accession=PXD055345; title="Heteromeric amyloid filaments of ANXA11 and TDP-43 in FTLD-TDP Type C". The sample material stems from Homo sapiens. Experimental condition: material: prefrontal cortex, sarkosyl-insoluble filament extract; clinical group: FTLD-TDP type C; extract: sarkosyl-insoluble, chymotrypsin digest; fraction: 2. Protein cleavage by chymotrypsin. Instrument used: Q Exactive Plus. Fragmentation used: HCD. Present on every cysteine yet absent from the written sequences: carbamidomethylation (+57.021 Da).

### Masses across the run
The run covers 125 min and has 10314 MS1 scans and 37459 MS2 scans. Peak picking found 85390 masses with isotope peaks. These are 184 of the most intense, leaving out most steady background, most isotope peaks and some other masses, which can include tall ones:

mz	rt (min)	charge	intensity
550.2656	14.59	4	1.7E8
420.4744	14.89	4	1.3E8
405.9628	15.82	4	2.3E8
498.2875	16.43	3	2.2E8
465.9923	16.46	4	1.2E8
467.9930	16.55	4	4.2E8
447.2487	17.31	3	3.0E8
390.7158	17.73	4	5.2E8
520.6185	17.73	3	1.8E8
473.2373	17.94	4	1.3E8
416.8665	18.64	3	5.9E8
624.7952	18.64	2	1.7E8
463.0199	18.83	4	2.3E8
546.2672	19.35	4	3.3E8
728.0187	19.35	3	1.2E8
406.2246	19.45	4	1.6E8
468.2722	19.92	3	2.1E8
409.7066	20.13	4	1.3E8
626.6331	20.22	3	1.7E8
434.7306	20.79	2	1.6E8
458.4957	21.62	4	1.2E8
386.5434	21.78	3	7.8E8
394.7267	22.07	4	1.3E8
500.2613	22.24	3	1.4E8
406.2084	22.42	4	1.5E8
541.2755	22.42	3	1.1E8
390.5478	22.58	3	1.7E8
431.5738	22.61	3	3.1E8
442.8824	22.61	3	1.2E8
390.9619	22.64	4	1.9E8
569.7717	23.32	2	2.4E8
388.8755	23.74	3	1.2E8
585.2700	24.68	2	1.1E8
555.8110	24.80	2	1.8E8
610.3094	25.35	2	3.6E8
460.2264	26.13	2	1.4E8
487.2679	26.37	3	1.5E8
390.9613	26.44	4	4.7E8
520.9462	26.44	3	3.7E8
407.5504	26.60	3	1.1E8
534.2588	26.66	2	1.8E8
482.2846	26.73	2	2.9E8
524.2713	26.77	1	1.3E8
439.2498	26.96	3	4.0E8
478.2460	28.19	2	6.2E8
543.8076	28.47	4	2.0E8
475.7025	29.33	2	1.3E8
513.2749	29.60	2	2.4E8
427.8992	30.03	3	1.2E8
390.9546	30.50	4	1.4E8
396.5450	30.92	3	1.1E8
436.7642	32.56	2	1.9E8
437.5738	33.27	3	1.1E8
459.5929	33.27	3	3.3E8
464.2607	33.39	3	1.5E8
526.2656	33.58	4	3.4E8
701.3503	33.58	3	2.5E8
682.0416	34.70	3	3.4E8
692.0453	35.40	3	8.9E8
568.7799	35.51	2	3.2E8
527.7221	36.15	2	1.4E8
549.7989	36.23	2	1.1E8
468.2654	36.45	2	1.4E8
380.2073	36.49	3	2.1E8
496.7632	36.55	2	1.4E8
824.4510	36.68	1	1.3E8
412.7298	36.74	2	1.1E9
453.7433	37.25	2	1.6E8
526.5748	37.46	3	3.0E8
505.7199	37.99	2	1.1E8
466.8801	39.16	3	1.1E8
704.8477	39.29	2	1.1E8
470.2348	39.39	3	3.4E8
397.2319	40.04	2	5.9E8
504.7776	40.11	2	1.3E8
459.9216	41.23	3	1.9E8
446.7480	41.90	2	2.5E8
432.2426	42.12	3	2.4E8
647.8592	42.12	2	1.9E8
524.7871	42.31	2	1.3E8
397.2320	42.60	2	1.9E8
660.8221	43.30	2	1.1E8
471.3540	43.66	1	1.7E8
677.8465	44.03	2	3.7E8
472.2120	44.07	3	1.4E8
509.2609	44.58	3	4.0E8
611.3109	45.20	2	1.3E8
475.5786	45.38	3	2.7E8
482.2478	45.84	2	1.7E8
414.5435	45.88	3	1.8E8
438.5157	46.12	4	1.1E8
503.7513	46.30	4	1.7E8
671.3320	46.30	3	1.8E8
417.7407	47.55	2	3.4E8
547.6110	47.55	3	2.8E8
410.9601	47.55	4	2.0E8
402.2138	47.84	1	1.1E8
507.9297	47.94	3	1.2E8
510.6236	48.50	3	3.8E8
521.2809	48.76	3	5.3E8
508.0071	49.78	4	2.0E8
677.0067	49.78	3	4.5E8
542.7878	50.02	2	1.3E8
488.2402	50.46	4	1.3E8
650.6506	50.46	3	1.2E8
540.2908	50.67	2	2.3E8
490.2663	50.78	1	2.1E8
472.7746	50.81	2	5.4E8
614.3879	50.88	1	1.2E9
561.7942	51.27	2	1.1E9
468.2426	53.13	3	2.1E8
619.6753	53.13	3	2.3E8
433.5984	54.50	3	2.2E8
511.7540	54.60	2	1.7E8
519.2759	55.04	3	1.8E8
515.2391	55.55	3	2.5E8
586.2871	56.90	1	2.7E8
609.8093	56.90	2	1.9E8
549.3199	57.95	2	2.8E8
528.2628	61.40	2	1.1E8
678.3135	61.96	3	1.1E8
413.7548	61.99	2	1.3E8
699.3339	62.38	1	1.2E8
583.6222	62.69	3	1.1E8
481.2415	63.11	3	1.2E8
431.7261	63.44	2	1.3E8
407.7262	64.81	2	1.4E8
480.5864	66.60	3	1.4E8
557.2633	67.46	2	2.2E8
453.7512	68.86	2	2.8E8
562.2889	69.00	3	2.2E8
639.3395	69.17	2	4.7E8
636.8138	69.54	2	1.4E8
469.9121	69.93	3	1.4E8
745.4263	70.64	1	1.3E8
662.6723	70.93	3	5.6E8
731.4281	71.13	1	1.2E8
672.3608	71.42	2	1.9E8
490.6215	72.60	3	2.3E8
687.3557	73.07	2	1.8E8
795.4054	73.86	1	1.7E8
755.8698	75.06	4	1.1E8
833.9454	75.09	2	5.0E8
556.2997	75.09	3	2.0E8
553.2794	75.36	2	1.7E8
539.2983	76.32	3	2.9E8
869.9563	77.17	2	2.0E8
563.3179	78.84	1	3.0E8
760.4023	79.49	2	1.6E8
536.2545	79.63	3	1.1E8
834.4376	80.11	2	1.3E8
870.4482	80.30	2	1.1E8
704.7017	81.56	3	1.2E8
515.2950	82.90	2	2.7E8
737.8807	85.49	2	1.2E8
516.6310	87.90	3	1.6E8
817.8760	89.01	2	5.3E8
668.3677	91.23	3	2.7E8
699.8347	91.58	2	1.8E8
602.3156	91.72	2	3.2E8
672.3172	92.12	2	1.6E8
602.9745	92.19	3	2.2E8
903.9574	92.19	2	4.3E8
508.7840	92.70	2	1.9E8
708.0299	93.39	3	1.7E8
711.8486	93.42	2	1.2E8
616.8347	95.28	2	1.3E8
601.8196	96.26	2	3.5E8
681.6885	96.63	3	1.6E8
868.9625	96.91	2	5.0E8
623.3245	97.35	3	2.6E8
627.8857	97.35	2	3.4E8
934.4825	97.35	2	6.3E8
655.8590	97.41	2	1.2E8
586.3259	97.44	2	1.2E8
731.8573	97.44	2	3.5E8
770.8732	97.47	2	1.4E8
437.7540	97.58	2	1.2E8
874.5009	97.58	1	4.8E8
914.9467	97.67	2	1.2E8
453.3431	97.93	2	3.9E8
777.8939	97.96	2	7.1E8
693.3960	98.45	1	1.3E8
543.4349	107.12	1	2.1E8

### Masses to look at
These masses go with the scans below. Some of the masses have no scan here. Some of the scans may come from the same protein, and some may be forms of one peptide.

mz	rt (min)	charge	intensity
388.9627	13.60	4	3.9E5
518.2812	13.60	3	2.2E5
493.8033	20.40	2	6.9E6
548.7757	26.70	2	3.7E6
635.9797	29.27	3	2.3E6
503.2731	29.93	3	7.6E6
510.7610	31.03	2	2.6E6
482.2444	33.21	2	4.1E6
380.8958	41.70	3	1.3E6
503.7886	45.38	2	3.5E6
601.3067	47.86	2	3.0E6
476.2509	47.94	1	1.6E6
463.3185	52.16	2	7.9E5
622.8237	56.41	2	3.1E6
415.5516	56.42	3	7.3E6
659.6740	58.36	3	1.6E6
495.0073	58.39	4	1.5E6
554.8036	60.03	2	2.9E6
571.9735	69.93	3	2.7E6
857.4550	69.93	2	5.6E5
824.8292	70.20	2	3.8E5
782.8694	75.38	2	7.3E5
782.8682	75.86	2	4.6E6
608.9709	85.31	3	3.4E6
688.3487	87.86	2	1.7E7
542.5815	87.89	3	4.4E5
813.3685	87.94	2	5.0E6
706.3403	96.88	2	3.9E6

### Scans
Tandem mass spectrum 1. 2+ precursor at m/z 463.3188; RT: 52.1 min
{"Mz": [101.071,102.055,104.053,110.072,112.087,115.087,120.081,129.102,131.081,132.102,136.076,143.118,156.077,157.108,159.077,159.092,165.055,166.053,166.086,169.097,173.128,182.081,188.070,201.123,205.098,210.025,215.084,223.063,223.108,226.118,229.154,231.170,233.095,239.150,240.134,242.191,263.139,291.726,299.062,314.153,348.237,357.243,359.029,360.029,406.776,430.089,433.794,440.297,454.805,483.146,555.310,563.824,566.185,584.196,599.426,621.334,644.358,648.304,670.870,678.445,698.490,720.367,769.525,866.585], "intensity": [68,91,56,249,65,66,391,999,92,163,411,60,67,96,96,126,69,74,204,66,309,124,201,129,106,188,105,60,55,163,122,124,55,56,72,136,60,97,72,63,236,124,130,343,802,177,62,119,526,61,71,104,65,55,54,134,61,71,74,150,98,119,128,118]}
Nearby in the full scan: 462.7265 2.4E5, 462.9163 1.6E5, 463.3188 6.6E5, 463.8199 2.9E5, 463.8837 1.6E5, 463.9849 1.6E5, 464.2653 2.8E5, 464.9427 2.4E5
Leading candidate: RAVIVRVL (0.99)
Source protein: Cytoplasmic dynein 1 heavy chain 1 (DYNC1H1, Q14204)
Fragment assignments:
112.087	imm. R-NH3
132.102	y1
231.170	y2
348.237	b6 2+
440.297	b4
454.805	p-NH3 2+
599.426	y5
678.445	b6-NH3
698.490	y6
769.525	y7

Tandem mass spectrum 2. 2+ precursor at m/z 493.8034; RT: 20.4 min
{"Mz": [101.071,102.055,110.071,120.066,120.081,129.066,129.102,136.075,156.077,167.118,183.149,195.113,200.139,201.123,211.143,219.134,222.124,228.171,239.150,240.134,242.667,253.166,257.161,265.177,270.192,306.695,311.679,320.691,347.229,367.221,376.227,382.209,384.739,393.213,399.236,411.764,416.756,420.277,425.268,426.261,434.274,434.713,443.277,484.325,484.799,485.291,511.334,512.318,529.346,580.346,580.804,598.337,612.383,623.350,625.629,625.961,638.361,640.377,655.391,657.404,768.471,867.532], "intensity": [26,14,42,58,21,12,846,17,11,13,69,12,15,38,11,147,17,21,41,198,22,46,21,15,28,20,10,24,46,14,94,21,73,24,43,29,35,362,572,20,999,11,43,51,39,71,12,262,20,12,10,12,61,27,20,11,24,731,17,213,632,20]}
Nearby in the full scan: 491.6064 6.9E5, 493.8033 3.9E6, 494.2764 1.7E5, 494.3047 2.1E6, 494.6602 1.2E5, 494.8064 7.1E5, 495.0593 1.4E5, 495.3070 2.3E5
Leading candidate: IREIQKVT (0.99)
Source protein: Cytoplasmic dynein 1 heavy chain 1 (DYNC1H1, Q14204)
Fragment assignments:
101.071	imm. Q
102.055	y1-H2O
120.066	y1
201.123	y2-H2O
219.134	y2
228.171	internal-KV
253.166	b2-NH3
257.161	internal-QK
270.192	b2
320.691	b5 2+
347.229	y3
376.227	b6-NH3 2+
382.209	b3-NH3
384.739	b6 2+
399.236	b3
425.268	b7-H2O 2+
434.274	b7 2+
484.325	a4
484.799	p-H2O 2+
485.291	p-NH3 2+
512.318	b4
612.383	a5
623.350	b5-NH3
640.377	b5
768.471	b6
867.532	b7

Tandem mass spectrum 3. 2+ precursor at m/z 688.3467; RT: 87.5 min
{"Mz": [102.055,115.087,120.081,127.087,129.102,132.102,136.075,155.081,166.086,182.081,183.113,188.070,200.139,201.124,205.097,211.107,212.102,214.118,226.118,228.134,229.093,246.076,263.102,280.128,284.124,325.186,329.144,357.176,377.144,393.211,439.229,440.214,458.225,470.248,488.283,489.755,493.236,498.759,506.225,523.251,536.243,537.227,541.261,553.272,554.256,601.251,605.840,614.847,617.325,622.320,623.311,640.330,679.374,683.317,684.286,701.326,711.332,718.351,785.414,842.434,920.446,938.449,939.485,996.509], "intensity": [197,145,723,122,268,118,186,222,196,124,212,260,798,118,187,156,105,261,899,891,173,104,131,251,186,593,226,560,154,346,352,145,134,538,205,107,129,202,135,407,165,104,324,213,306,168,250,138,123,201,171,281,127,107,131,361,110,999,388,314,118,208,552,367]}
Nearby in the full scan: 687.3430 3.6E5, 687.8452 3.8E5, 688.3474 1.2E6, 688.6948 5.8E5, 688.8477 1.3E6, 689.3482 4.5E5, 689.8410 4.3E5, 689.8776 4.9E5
Leading candidate: NLETTVPQVNNF (0.99)
Source protein: Alpha-tubulin N-acetyltransferase 1 (ATAT1, Q5SQI0)
Fragment assignments:
102.055	imm. E
120.081	imm. F
166.086	y1
200.139	a2
211.107	b2-NH3
228.134	b2
263.102	y2-NH3
280.128	y2
325.186	internal-VPQ
357.176	b3
377.144	y3-NH3
439.229	internal-PQVN
440.214	b4-H2O
458.225	b4
493.236	y4
541.261	b5-H2O
553.272	internal-PQVNN
640.330	b6-H2O
701.326	y6-NH3
718.351	y6

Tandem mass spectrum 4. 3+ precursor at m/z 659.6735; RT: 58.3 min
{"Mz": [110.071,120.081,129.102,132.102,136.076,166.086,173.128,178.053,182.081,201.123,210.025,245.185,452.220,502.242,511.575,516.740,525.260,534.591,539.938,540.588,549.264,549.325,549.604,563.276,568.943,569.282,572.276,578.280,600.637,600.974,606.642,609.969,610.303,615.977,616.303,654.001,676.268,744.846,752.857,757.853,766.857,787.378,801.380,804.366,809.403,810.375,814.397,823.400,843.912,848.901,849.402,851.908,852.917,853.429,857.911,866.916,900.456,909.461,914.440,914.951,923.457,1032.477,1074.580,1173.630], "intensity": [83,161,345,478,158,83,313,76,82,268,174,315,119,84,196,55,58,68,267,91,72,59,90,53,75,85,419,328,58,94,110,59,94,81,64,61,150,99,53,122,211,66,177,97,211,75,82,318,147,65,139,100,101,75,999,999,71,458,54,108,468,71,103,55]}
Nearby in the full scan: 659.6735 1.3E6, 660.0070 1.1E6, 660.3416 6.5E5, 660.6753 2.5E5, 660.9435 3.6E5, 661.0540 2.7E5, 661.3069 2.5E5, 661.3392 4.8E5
Leading candidate: ERTCEKVEERNTISLL (0.99)
Source protein: Cytoplasmic dynein 1 heavy chain 1 (DYNC1H1, Q14204)
Fragment assignments:
132.102	y1
173.128	internal-IS-CO
201.123	internal-IS
245.185	y2
452.220	b7 2+
516.740	b8 2+
654.001	p-NH3 3+
676.268	b5
757.853	b12-H2O 2+
766.857	b12 2+
804.366	b6
814.397	b13-H2O 2+
823.400	b13 2+
857.911	b14-H2O 2+
866.916	b14 2+
914.951	b15-NH3 2+
923.457	b15 2+
1032.477	b8
1074.580	y9

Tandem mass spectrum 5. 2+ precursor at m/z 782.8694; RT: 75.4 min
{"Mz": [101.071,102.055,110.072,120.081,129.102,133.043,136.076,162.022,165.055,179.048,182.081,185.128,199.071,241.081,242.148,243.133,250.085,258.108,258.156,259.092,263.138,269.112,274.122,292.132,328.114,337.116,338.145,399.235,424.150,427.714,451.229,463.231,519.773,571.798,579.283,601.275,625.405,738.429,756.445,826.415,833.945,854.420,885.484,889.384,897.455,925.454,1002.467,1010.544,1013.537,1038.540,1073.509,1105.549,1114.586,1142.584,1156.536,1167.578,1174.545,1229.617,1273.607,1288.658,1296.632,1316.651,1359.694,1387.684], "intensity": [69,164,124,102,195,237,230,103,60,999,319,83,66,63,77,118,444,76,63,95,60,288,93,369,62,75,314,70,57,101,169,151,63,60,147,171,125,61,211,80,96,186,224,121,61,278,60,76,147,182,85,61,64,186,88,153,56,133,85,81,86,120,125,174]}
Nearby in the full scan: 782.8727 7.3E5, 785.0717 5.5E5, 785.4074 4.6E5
Leading candidate: TRMPDGPVALEESY (0.99)
Source protein: Cytoplasmic dynein 1 heavy chain 1 (DYNC1H1, Q14204)
Fragment assignments:
102.055	imm. E
136.076	imm. Y
182.081	y1
258.156	b2
269.112	y2
427.714	b8 2+
463.231	b9 2+
519.773	b10 2+
601.275	b5
854.420	b8
897.455	a9
925.454	b9
1010.544	a10
1038.540	b10
1167.578	b11
1296.632	b12

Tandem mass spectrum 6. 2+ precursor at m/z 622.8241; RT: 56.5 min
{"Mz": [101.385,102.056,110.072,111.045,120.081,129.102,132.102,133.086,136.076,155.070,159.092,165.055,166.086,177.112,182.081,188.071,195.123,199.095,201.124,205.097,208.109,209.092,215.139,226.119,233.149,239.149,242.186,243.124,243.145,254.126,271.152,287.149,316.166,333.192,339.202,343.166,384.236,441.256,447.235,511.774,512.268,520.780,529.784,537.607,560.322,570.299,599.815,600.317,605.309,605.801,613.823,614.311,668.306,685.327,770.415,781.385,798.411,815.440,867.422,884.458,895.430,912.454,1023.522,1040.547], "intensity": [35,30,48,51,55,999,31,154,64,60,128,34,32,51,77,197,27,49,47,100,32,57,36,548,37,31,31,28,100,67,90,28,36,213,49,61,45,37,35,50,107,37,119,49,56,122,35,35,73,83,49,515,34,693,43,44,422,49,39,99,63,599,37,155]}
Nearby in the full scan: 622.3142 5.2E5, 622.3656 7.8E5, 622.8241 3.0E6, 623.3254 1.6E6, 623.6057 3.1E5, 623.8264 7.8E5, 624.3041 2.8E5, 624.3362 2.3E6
Leading candidate: NRLGEDLNKW (0.99)
Source protein: Cytoplasmic dynein 1 heavy chain 1 (DYNC1H1, Q14204)
Fragment assignments:
102.056	imm. E
159.092	imm. W
205.097	y1
243.145	internal-NK
254.126	b2-NH3
271.152	b2
316.166	y2-NH3
333.192	y2
343.166	b6 2+
384.236	b3
441.256	b4
447.235	y3
511.774	b9-H2O 2+
512.268	b9-NH3 2+
520.780	b9 2+
560.322	y4
570.299	b5
613.823	p-H2O 2+
614.311	p-NH3 2+
668.306	b6-NH3
685.327	b6
770.415	a7
781.385	b7-NH3
798.411	b7
884.458	a8
895.430	b8-NH3
912.454	b8
1023.522	b9-NH3
1040.547	b9

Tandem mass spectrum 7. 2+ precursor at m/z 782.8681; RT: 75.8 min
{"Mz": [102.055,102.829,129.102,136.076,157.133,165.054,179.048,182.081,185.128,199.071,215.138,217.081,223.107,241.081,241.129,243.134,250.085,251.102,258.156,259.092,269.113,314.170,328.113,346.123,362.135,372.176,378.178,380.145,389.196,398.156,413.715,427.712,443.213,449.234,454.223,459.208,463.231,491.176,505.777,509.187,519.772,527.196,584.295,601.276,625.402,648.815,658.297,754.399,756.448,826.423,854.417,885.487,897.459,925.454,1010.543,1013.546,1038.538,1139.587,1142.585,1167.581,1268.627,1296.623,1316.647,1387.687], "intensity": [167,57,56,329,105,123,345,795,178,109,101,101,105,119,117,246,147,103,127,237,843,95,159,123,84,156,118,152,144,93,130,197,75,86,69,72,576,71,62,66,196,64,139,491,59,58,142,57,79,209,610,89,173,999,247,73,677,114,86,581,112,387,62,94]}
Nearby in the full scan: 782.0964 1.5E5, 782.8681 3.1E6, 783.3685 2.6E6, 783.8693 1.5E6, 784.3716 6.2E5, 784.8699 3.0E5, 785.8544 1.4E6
Same precursor as scan 5 and at about the same time. The peaks in common include that scan's b9, b9 2+, b10, b10 2+, b11, b12, y1 and y2.
Leading candidate: TRMPDGPVALEESY (0.99)
Source protein: Cytoplasmic dynein 1 heavy chain 1 (DYNC1H1, Q14204)
Fragment assignments:
102.055	imm. E
136.076	imm. Y
157.133	internal-AL-CO
182.081	y1
185.128	internal-AL
199.071	internal-ES-H2O
215.138	internal-LE-CO
217.081	internal-ES
241.081	internal-EE-H2O
241.129	b2-NH3
243.134	internal-LE
251.102	y2-H2O
258.156	b2
259.092	internal-EE
269.113	y2
314.170	internal-ALE
328.113	internal-EES-H2O
346.123	internal-EES
372.176	internal-LEE
378.178	b7 2+
380.145	y3-H2O
389.196	b3
398.156	y3
427.712	b8 2+
443.213	internal-ALEE
454.223	b9-H2O 2+
459.208	internal-LEES
463.231	b9 2+
509.187	y4-H2O
519.772	b10 2+
527.196	y4
584.295	b11 2+
601.276	b5
648.815	b12 2+
658.297	b6
826.423	a8
854.417	b8
897.459	a9
925.454	b9
1010.543	a10
1038.538	b10
1139.587	a11
1167.581	b11
1268.627	a12
1296.623	b12

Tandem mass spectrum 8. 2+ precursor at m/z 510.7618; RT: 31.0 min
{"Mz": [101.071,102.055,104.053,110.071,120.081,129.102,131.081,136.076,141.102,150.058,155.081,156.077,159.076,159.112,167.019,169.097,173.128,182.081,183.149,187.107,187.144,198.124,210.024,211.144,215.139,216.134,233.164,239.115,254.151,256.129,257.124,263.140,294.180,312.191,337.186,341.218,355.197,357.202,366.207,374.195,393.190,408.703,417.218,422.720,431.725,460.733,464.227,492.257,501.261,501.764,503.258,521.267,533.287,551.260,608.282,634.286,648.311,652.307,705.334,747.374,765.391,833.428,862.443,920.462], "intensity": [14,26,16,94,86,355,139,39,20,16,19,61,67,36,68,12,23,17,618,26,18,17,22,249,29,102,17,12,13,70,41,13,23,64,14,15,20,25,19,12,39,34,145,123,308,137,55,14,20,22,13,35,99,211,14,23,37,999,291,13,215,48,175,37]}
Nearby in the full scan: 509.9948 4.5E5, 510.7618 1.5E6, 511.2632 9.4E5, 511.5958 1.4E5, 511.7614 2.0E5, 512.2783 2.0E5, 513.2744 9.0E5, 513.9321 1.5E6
Leading candidate: SAPITSASRM (0.99)
Source protein: Alpha-tubulin N-acetyltransferase 1 (ATAT1, Q5SQI0)
Fragment assignments:
104.053	imm. M
131.081	a2
141.102	internal-AP-CO
150.058	y1
159.076	b2
169.097	internal-AP
183.149	internal-PI-CO
187.144	internal-IT-CO
211.144	internal-PI
215.139	internal-IT
256.129	b3
294.180	internal-PIT-H2O
312.191	internal-PIT
374.195	y7-H2O 2+
393.190	y3
422.720	y8-H2O 2+
431.725	y8 2+
464.227	y4
551.260	y5
652.307	y6
747.374	y7-H2O
765.391	y7
862.443	y8

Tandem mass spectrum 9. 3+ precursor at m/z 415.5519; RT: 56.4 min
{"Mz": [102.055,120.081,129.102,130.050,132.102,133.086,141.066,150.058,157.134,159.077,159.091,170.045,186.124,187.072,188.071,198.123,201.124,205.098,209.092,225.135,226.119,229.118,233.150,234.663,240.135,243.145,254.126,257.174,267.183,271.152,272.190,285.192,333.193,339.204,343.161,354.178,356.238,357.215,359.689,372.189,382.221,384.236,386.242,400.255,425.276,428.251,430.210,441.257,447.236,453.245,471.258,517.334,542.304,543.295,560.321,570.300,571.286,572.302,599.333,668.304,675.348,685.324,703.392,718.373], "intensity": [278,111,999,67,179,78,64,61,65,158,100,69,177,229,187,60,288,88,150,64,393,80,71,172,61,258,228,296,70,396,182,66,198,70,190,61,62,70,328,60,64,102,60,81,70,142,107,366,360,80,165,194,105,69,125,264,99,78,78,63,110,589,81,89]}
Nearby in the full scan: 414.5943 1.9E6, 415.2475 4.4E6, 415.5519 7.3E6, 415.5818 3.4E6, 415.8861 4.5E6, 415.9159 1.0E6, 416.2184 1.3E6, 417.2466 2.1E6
Same neutral mass as scan 6, in a different charge state and at about the same time. Recurring here: that scan's b3, b4, b5, b6, y1, y2, y3 and y4.
Leading candidate: NRLGEDLNKW (0.99)
Source protein: Cytoplasmic dynein 1 heavy chain 1 (DYNC1H1, Q14204)
Fragment assignments:
102.055	imm. E
159.091	imm. W
205.098	y1
254.126	b2-NH3
271.152	b2
333.193	y2
343.161	internal-DLN
356.238	a3
384.236	b3
430.210	y3-NH3
441.257	b4
447.236	y3
471.258	internal-DLNK
542.304	a5
543.295	y4-NH3
560.321	y4
570.300	b5
668.304	b6-NH3
675.348	y5
685.324	b6

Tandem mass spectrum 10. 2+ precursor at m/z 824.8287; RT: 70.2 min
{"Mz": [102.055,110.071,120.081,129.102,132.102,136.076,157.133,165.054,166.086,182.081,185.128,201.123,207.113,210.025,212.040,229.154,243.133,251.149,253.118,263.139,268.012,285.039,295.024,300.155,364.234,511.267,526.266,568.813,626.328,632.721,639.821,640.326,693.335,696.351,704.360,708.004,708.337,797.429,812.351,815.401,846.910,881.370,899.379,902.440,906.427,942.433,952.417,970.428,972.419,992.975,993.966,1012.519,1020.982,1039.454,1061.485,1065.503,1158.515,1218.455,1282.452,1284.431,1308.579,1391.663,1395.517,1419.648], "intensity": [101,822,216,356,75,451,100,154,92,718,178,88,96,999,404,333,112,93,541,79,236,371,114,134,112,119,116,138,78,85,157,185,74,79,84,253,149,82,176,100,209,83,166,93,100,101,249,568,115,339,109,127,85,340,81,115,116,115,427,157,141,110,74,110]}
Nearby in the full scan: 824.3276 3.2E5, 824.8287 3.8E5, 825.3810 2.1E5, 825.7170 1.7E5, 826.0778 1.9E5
Leading candidate: none found

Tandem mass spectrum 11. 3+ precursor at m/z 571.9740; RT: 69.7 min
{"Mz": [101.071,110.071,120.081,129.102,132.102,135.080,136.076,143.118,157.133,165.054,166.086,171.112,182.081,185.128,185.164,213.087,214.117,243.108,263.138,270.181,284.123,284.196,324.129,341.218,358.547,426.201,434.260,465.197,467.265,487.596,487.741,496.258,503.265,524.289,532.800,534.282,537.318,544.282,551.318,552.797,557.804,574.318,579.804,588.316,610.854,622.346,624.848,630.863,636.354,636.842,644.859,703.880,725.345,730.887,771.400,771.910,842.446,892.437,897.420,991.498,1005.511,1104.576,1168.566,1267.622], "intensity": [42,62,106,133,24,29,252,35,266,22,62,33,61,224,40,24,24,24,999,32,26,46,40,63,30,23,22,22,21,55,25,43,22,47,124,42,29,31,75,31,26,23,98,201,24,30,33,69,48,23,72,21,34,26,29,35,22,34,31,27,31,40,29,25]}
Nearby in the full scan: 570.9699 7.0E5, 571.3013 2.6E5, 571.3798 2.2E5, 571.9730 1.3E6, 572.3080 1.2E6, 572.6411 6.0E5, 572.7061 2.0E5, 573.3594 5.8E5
Leading candidate: AIVNKAHQANQLYPF (0.99)
Source protein: Cytoplasmic dynein 1 heavy chain 1 (DYNC1H1, Q14204)
Fragment assignments:
101.071	imm. Q
110.071	imm. H
120.081	imm. F
136.076	imm. Y
157.133	a2
166.086	y1
185.128	b2
214.117	internal-VN
243.108	internal-NQ
263.138	y2
284.196	b3
426.201	y3
467.265	b9 2+
524.289	b10 2+
579.804	b11-NH3 2+
588.316	b11 2+
644.859	b12 2+

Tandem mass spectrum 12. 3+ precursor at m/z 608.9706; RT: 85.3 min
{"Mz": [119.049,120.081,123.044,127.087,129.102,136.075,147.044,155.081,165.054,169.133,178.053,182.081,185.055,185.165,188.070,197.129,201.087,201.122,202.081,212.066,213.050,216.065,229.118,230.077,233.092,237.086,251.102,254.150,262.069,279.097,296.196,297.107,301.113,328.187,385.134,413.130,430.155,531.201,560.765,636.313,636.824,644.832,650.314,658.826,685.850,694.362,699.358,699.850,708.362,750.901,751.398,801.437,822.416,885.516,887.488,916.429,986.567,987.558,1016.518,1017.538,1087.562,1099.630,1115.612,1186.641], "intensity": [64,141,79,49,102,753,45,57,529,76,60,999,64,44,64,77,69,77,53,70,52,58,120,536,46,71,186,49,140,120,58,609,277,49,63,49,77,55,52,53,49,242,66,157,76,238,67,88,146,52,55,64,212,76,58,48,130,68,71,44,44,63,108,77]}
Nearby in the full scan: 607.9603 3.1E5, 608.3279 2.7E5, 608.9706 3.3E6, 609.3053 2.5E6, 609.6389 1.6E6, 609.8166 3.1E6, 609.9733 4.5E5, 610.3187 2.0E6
Leading candidate: DNAETKKEFGPVVIDY (0.99)
Source protein: Cytoplasmic dynein 1 heavy chain 1 (DYNC1H1, Q14204)
Fragment assignments:
120.081	imm. F
127.087	internal-GP-CO
136.075	imm. Y
155.081	internal-GP
169.133	internal-PV-CO
182.081	y1
197.129	internal-PV
201.087	internal-AE
201.122	internal-ID-CO
202.081	a2
212.066	b2-H2O
213.050	b2-NH3
229.118	internal-ID
230.077	b2
254.150	internal-GPV
279.097	y2-H2O
296.196	internal-PVV
297.107	y2
301.113	b3
328.187	internal-VID
413.130	b4-NH3
430.155	b4
531.201	b5
560.765	b10 2+
650.314	b12-NH3 2+
658.826	b12 2+
699.358	b13-H2O 2+
699.850	b13-NH3 2+
708.362	b13 2+
822.416	b15 2+
916.429	b8

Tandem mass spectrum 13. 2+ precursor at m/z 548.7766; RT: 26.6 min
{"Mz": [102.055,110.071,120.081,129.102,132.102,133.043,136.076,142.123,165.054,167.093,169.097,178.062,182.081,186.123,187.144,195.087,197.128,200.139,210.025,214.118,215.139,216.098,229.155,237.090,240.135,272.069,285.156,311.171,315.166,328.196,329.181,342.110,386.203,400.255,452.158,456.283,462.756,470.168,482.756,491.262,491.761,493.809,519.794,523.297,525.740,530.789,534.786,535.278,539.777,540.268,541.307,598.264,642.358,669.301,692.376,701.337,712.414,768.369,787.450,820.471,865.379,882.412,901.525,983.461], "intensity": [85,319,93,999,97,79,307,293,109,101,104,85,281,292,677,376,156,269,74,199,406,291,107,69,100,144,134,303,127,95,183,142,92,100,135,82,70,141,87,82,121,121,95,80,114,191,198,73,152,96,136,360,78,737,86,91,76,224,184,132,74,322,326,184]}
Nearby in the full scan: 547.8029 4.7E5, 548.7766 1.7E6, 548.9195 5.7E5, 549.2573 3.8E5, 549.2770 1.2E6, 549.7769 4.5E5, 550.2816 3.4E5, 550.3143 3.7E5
Leading candidate: ITNVAKQCY (0.99)
Source protein: Cytoplasmic dynein 1 heavy chain 1 (DYNC1H1, Q14204)
Fragment assignments:
133.043	imm. C(cam)
136.076	imm. Y
182.081	y1
187.144	a2
197.128	b2-H2O
215.139	b2
285.156	internal-NVA
311.171	b3-H2O
315.166	internal-TNV
328.196	internal-AKQ
329.181	b3
342.110	y2
386.203	internal-TNVA
452.158	y3-H2O
470.168	y3
598.264	y4
669.301	y5
768.369	y6
865.379	y7-NH3
882.412	y7
983.461	y8

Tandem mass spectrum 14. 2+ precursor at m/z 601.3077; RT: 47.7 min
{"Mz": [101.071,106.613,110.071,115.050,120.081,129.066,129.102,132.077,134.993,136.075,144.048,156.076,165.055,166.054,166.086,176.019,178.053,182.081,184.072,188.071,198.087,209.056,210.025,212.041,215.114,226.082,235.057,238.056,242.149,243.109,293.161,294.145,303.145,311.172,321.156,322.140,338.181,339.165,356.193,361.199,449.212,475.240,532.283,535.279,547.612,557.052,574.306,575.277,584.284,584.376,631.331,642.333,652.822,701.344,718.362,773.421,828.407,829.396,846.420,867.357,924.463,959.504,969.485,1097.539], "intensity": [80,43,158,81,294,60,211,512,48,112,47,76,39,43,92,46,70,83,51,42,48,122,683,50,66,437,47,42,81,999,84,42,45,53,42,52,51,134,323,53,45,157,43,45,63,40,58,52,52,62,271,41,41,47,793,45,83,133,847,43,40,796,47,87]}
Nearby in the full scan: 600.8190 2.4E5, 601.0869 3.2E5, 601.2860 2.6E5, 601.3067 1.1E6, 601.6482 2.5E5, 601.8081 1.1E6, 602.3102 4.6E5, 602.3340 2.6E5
Leading candidate: NQLQSGVNRW (0.99)
Source protein: Cytoplasmic dynein 1 heavy chain 1 (DYNC1H1, Q14204)
Fragment assignments:
101.071	imm. Q
215.114	a2
226.082	b2-NH3
242.149	internal-QL
243.109	b2
338.181	b3-H2O
339.165	b3-NH3
356.193	b3
361.199	y2
475.240	y3
535.279	y9-H2O 2+
574.306	y4
631.331	y5
718.362	y6
828.407	y7-H2O
829.396	y7-NH3
846.420	y7
959.504	y8

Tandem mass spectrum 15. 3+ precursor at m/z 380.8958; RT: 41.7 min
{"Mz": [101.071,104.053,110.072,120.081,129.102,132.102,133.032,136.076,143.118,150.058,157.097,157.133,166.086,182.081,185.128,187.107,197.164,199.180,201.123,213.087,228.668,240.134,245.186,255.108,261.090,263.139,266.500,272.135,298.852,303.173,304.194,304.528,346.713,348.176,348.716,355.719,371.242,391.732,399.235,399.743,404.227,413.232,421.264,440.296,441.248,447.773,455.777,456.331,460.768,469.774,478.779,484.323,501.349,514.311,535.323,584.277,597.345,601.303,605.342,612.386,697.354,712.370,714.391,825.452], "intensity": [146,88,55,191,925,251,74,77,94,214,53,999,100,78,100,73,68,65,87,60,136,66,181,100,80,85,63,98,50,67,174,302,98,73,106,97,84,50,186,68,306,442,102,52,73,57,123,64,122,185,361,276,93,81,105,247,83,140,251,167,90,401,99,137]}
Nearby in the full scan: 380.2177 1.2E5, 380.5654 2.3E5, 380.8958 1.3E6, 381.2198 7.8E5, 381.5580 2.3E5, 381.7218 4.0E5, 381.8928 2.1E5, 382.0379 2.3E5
Leading candidate: AIDRPSQKLL (0.99)
Source protein: Alpha-tubulin N-acetyltransferase 1 (ATAT1, Q5SQI0)
Fragment assignments:
101.071	imm. Q
132.102	y1
157.133	a2
185.128	b2
245.186	y2
421.264	y7 2+
441.248	internal-PSQK
469.774	y8-H2O 2+
478.779	y8 2+
535.323	y9 2+

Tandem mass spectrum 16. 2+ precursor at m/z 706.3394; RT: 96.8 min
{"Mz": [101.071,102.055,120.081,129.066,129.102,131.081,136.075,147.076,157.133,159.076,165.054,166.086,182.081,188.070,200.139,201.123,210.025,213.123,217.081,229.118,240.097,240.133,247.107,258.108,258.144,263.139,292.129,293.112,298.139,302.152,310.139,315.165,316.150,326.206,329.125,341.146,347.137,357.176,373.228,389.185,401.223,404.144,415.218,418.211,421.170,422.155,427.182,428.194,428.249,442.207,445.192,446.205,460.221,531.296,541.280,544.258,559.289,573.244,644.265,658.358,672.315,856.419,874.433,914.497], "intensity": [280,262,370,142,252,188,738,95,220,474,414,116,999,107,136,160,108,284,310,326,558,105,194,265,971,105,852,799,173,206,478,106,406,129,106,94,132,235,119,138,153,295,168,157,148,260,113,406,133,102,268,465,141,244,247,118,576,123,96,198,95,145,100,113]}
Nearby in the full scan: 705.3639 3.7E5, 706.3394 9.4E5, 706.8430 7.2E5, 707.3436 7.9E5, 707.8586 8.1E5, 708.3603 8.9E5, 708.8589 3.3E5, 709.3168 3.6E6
Leading candidate: SAVMGIVSEVEQY (0.99)
Source protein: Cytoplasmic dynein 1 heavy chain 1 (DYNC1H1, Q14204)
Fragment assignments:
101.071	imm. Q
102.055	imm. E
131.081	a2
136.075	imm. Y
159.076	b2
182.081	y1
201.123	internal-EV-CO
217.081	internal-SE
229.118	internal-EV
240.097	internal-EQ-H2O
240.133	b3-H2O
258.108	internal-EQ
258.144	b3
292.129	y2-H2O
293.112	y2-NH3
298.139	internal-VSE-H2O
302.152	internal-AVM
310.139	y2
316.150	internal-VSE
357.176	internal-VEQ
389.185	b4
401.223	internal-VMGI
415.218	internal-VSEV
418.211	a5
421.170	y3-H2O
422.155	y3-NH3
428.194	b5-H2O
445.192	internal-SEVE
446.205	b5
531.296	a6
541.280	b6-H2O
559.289	b6
658.358	b7
856.419	b9-H2O
874.433	b9

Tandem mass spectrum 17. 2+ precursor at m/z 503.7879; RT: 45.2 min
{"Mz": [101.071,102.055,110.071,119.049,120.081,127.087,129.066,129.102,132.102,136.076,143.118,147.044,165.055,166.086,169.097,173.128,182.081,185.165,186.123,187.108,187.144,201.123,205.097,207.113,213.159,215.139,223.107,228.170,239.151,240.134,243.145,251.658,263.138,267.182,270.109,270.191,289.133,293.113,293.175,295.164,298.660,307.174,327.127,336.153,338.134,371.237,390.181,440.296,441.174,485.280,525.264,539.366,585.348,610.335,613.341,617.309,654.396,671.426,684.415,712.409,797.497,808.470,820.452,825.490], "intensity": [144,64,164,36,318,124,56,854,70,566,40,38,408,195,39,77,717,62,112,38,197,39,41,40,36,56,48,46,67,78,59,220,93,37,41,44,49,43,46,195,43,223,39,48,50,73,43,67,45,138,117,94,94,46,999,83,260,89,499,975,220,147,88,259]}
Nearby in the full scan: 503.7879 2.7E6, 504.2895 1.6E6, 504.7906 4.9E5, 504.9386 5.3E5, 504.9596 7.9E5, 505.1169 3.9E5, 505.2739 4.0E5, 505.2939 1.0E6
Leading candidate: RITNQVIY (0.99)
Source protein: Cytoplasmic dynein 1 heavy chain 1 (DYNC1H1, Q14204)
Fragment assignments:
101.071	imm. Q
136.076	imm. Y
182.081	y1
185.165	internal-VI-CO
187.144	internal-IT-CO
213.159	internal-VI
215.139	internal-IT
243.145	b4 2+
270.191	b2
295.164	y2
298.660	b5-NH3 2+
307.174	b5 2+
371.237	b3
485.280	b4
585.348	a5
613.341	b5
684.415	a6
712.409	b6
797.497	a7
808.470	b7-NH3
825.490	b7

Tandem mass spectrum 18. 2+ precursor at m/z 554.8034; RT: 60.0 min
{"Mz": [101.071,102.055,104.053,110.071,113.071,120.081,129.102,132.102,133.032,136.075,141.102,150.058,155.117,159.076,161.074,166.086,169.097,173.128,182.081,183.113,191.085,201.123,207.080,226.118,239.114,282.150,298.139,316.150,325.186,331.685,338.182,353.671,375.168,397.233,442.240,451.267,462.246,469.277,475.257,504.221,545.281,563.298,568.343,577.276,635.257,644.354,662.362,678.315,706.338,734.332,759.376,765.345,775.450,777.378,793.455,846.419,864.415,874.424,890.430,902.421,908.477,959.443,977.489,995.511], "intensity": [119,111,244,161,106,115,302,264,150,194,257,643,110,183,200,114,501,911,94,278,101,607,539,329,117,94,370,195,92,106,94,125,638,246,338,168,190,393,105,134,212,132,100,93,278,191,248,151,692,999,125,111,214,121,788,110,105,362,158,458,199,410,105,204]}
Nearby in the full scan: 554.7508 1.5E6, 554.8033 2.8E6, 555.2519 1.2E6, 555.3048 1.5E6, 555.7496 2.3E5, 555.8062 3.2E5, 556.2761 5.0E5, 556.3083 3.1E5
Leading candidate: LSDPQVHTVL (0.99)
Source protein: Cytoplasmic dynein 1 heavy chain 1 (DYNC1H1, Q14204)
Fragment assignments:
101.071	imm. Q
110.071	imm. H
132.102	y1
173.128	a2
183.113	b2-H2O
201.123	b2
298.139	b3-H2O
316.150	b3
325.186	internal-PQV
338.182	internal-VHT
397.233	y7 2+
451.267	y4-H2O
462.246	internal-PQVH
469.277	y4
568.343	y5
662.362	internal-PQVHTV
759.376	b7-H2O
775.450	y7-H2O
777.378	b7
793.455	y7
908.477	y8
977.489	b9
995.511	y9

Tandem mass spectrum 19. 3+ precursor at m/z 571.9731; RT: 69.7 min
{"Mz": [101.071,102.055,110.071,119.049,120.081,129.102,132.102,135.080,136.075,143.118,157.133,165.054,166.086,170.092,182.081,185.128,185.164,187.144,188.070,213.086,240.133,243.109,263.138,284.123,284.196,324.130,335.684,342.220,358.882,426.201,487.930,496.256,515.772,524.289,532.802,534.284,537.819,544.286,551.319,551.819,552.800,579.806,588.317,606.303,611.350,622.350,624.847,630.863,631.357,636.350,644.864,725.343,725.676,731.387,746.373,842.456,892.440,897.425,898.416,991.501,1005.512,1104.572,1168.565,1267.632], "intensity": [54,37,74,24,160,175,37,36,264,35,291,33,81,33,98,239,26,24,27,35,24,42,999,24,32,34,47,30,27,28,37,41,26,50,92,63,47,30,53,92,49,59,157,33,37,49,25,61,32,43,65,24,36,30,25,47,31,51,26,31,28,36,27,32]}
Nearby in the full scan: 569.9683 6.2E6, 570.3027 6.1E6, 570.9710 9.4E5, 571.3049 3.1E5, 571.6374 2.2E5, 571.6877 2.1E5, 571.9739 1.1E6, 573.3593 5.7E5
Same precursor as scan 11 and at about the same time. Shared peaks include that scan's b2, b3, b10 2+, b11 2+, b12 2+, y1, y2 and y3.
Leading candidate: AIVNKAHQANQLYPF (0.99)
Source protein: Cytoplasmic dynein 1 heavy chain 1 (DYNC1H1, Q14204)
Fragment assignments:
101.071	imm. Q
110.071	imm. H
120.081	imm. F
136.075	imm. Y
157.133	a2
166.086	y1
185.128	b2
243.109	internal-NQ
263.138	y2
284.196	b3
426.201	y3
515.772	b10-NH3 2+
524.289	b10 2+
579.806	b11-NH3 2+
588.317	b11 2+
636.350	b12-NH3 2+
644.864	b12 2+

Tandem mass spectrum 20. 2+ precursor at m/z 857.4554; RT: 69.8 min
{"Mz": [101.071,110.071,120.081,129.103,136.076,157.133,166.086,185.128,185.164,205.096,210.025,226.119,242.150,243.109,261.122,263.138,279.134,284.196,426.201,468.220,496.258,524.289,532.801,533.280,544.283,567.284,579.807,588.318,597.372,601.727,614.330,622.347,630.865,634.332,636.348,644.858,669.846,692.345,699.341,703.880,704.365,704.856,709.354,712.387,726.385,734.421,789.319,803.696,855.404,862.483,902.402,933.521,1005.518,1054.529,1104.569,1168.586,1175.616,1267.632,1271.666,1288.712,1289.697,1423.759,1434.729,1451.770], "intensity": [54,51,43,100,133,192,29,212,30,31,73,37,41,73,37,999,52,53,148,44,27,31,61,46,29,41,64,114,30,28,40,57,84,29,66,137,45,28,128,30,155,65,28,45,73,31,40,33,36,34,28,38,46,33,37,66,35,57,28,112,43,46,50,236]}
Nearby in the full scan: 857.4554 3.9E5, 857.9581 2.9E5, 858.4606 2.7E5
Same neutral mass as scan 19, at another charge and at about the same time. Recurring here: scan 19's b2, b3, b10 2+, b11 2+, b12 2+, y1, y2 and y3.
Leading candidate: AIVNKAHQANQLYPF (0.99)
Source protein: Cytoplasmic dynein 1 heavy chain 1 (DYNC1H1, Q14204)
Fragment assignments:
101.071	imm. Q
110.071	imm. H
120.081	imm. F
136.076	imm. Y
157.133	a2
166.086	y1
185.128	b2
242.150	internal-QL
243.109	internal-NQ
261.122	internal-YP
263.138	y2
284.196	b3
426.201	y3
524.289	b10 2+
579.807	b11-NH3 2+
588.318	b11 2+
597.372	b6
636.348	b12-NH3 2+
644.858	b12 2+
726.385	b13 2+
734.421	b7
862.483	b8
933.521	b9
1175.616	b11
1271.666	b12-NH3
1288.712	b12
1434.729	b13-NH3
1451.770	b13

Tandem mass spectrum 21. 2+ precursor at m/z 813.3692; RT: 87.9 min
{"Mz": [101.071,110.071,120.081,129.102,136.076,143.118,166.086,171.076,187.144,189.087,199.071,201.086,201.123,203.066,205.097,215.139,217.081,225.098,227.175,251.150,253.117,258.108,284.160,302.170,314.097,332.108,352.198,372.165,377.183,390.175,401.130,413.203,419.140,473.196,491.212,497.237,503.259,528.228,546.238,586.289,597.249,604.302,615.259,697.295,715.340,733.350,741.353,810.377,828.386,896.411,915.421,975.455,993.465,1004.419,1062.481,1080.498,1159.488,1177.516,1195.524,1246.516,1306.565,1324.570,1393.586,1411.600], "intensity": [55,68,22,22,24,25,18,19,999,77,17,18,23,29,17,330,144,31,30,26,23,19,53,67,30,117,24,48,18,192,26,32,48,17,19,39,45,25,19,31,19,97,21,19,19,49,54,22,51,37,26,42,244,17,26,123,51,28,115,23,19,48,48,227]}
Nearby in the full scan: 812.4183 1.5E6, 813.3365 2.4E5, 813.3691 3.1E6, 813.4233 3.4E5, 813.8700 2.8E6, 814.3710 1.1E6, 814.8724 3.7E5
Leading candidate: TLSEDSPYETLHSF (0.99)
Source protein: Cytoplasmic dynein 1 heavy chain 1 (DYNC1H1, Q14204)
Fragment assignments:
110.071	imm. H
120.081	imm. F
136.076	imm. Y
166.086	y1
187.144	a2
189.087	internal-SE-CO
199.071	internal-SE-H2O
201.123	internal-LS
203.066	internal-DS
215.139	b2
217.081	internal-SE
225.098	internal-HS
251.150	internal-LH
253.117	y2
284.160	b3-H2O
302.170	b3
314.097	internal-SED-H2O
332.108	internal-SED
352.198	internal-TLH
372.165	y3-H2O
390.175	y3
413.203	b4-H2O
419.140	internal-SEDS
491.212	internal-PYET
497.237	y8 2+
503.259	y4
528.228	b5-H2O
546.238	b5
604.302	y5
615.259	b6-H2O
697.295	y12-H2O 2+
715.340	y6-H2O
733.350	y6
741.353	internal-PYETLH
896.411	y7
975.455	y8-H2O
993.465	y8
1004.419	b9-H2O
1062.481	y9-H2O
1080.498	y9
1177.516	y10-H2O
1195.524	y10
1306.565	y11-H2O
1324.570	y11
1393.586	y12-H2O
1411.600	y12

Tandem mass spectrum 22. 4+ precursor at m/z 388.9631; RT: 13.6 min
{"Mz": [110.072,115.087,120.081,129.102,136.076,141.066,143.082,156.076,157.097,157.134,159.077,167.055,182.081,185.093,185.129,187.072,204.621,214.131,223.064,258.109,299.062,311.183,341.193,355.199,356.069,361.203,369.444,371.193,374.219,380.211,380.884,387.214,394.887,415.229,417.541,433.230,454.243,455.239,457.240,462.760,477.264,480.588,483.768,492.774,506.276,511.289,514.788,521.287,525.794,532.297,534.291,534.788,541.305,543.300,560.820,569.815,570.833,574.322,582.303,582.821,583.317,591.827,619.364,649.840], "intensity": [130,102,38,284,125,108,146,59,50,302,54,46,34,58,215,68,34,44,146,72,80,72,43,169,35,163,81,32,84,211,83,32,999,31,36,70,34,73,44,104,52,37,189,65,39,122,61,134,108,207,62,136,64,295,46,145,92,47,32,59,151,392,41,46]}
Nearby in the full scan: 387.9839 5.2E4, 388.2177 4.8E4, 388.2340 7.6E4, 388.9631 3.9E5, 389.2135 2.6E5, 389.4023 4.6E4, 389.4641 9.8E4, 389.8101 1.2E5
Leading candidate: LAADPGGSPAQRRRT (0.90)
Source protein: Alpha-tubulin N-acetyltransferase 1 (ATAT1, Q5SQI0)
Fragment assignments:
115.087	internal-AA-CO
143.082	internal-AA
157.097	internal-SP-CO
157.134	a2
159.077	internal-AD-CO
185.093	internal-SP
185.129	b2
187.072	internal-AD
258.109	internal-AAD
371.193	b4
394.887	y11 3+
433.230	y12 3+
480.588	y14 3+
506.276	y9-NH3 2+
514.788	y9 2+
534.291	y10-H2O 2+
534.788	y10-NH3 2+
543.300	y10 2+
582.821	y11-H2O 2+
583.317	y11-NH3 2+
591.827	y11 2+

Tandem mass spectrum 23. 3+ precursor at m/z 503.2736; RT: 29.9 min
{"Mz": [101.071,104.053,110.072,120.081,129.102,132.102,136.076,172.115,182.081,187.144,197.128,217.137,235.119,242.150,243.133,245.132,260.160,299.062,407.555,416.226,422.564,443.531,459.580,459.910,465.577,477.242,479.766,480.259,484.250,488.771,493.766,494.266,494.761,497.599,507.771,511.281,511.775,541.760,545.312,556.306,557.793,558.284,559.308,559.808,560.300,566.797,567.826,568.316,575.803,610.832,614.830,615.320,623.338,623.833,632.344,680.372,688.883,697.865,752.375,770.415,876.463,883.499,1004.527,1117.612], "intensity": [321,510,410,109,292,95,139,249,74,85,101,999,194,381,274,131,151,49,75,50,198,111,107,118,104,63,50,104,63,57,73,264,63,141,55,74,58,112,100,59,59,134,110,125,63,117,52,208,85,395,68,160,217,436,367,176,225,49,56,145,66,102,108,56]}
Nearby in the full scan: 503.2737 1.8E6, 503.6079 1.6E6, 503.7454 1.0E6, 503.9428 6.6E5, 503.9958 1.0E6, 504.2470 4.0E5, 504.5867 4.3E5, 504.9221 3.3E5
Leading candidate: MLQKERVEPHQL (0.99)
Source protein: Alpha-tubulin N-acetyltransferase 1 (ATAT1, Q5SQI0)
Fragment assignments:
101.071	imm. Q
104.053	imm. M
110.072	imm. H
132.102	y1
217.137	a2
235.119	internal-PH
242.150	y2-H2O
243.133	y2-NH3
245.132	b2
260.160	y2
477.242	y4-NH3
494.266	y4
497.599	p-NH3 3+
507.771	b8 2+
556.306	b9 2+
559.308	y9-H2O 2+
559.808	y9-NH3 2+
568.316	y9 2+
623.338	y10-H2O 2+
623.833	y10-NH3 2+
632.344	y10 2+
680.372	y11-NH3 2+
688.883	y11 2+
1117.612	y9-H2O

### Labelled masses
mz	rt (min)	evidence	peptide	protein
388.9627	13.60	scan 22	LAADPGGSPAQRRRT	ATAT1
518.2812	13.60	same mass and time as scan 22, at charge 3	LAADPGGSPAQRRRT	ATAT1
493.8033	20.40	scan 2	IREIQKVT	DYNC1H1
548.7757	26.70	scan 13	ITNVAKQCY	DYNC1H1
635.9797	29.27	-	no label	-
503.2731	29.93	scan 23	MLQKERVEPHQL	ATAT1
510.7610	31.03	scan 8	SAPITSASRM	ATAT1
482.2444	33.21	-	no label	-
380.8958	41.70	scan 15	AIDRPSQKLL	ATAT1
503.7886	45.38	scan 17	RITNQVIY	DYNC1H1
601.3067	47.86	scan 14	NQLQSGVNRW	DYNC1H1
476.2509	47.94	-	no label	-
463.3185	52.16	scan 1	RAVIVRVL	DYNC1H1
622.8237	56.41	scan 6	NRLGEDLNKW	DYNC1H1
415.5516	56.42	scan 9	NRLGEDLNKW	DYNC1H1
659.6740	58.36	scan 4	ERTCEKVEERNTISLL	DYNC1H1
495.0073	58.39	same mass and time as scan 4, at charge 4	ERTCEKVEERNTISLL	DYNC1H1
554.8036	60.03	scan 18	LSDPQVHTVL	DYNC1H1
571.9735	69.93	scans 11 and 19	AIVNKAHQANQLYPF	DYNC1H1
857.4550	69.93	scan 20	AIVNKAHQANQLYPF	DYNC1H1
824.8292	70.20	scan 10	no label	-
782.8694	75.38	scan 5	TRMPDGPVALEESY	DYNC1H1
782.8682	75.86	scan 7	TRMPDGPVALEESY	DYNC1H1
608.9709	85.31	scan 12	DNAETKKEFGPVVIDY	DYNC1H1
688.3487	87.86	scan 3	NLETTVPQVNNF	ATAT1
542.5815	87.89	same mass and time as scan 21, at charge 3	TLSEDSPYETLHSF	DYNC1H1
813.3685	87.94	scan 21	TLSEDSPYETLHSF	DYNC1H1
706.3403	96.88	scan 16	SAVMGIVSEVEQY	DYNC1H1

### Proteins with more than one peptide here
- Scans 1, 2, 4, 5, 6, 7, 9, 11, 12, 13, 14, 16, 17, 18, 19, 20 and 21: 13 peptides of Cytoplasmic dynein 1 heavy chain 1 (DYNC1H1, Q14204). These scans cover residues 69-78, 139-152, 213-221, 243-260, 477-484, 763-777, 789-804, 963-970, 1024-1050, 1070-1079 and 1094-1109 of its 4646 residues.
- Scans 3, 8, 15, 22 and 23: 5 peptides of Alpha-tubulin N-acetyltransferase 1 (ATAT1, Q5SQI0). These scans cover residues 61-70, 143-164, 172-183 and 308-322 of its 421 residues.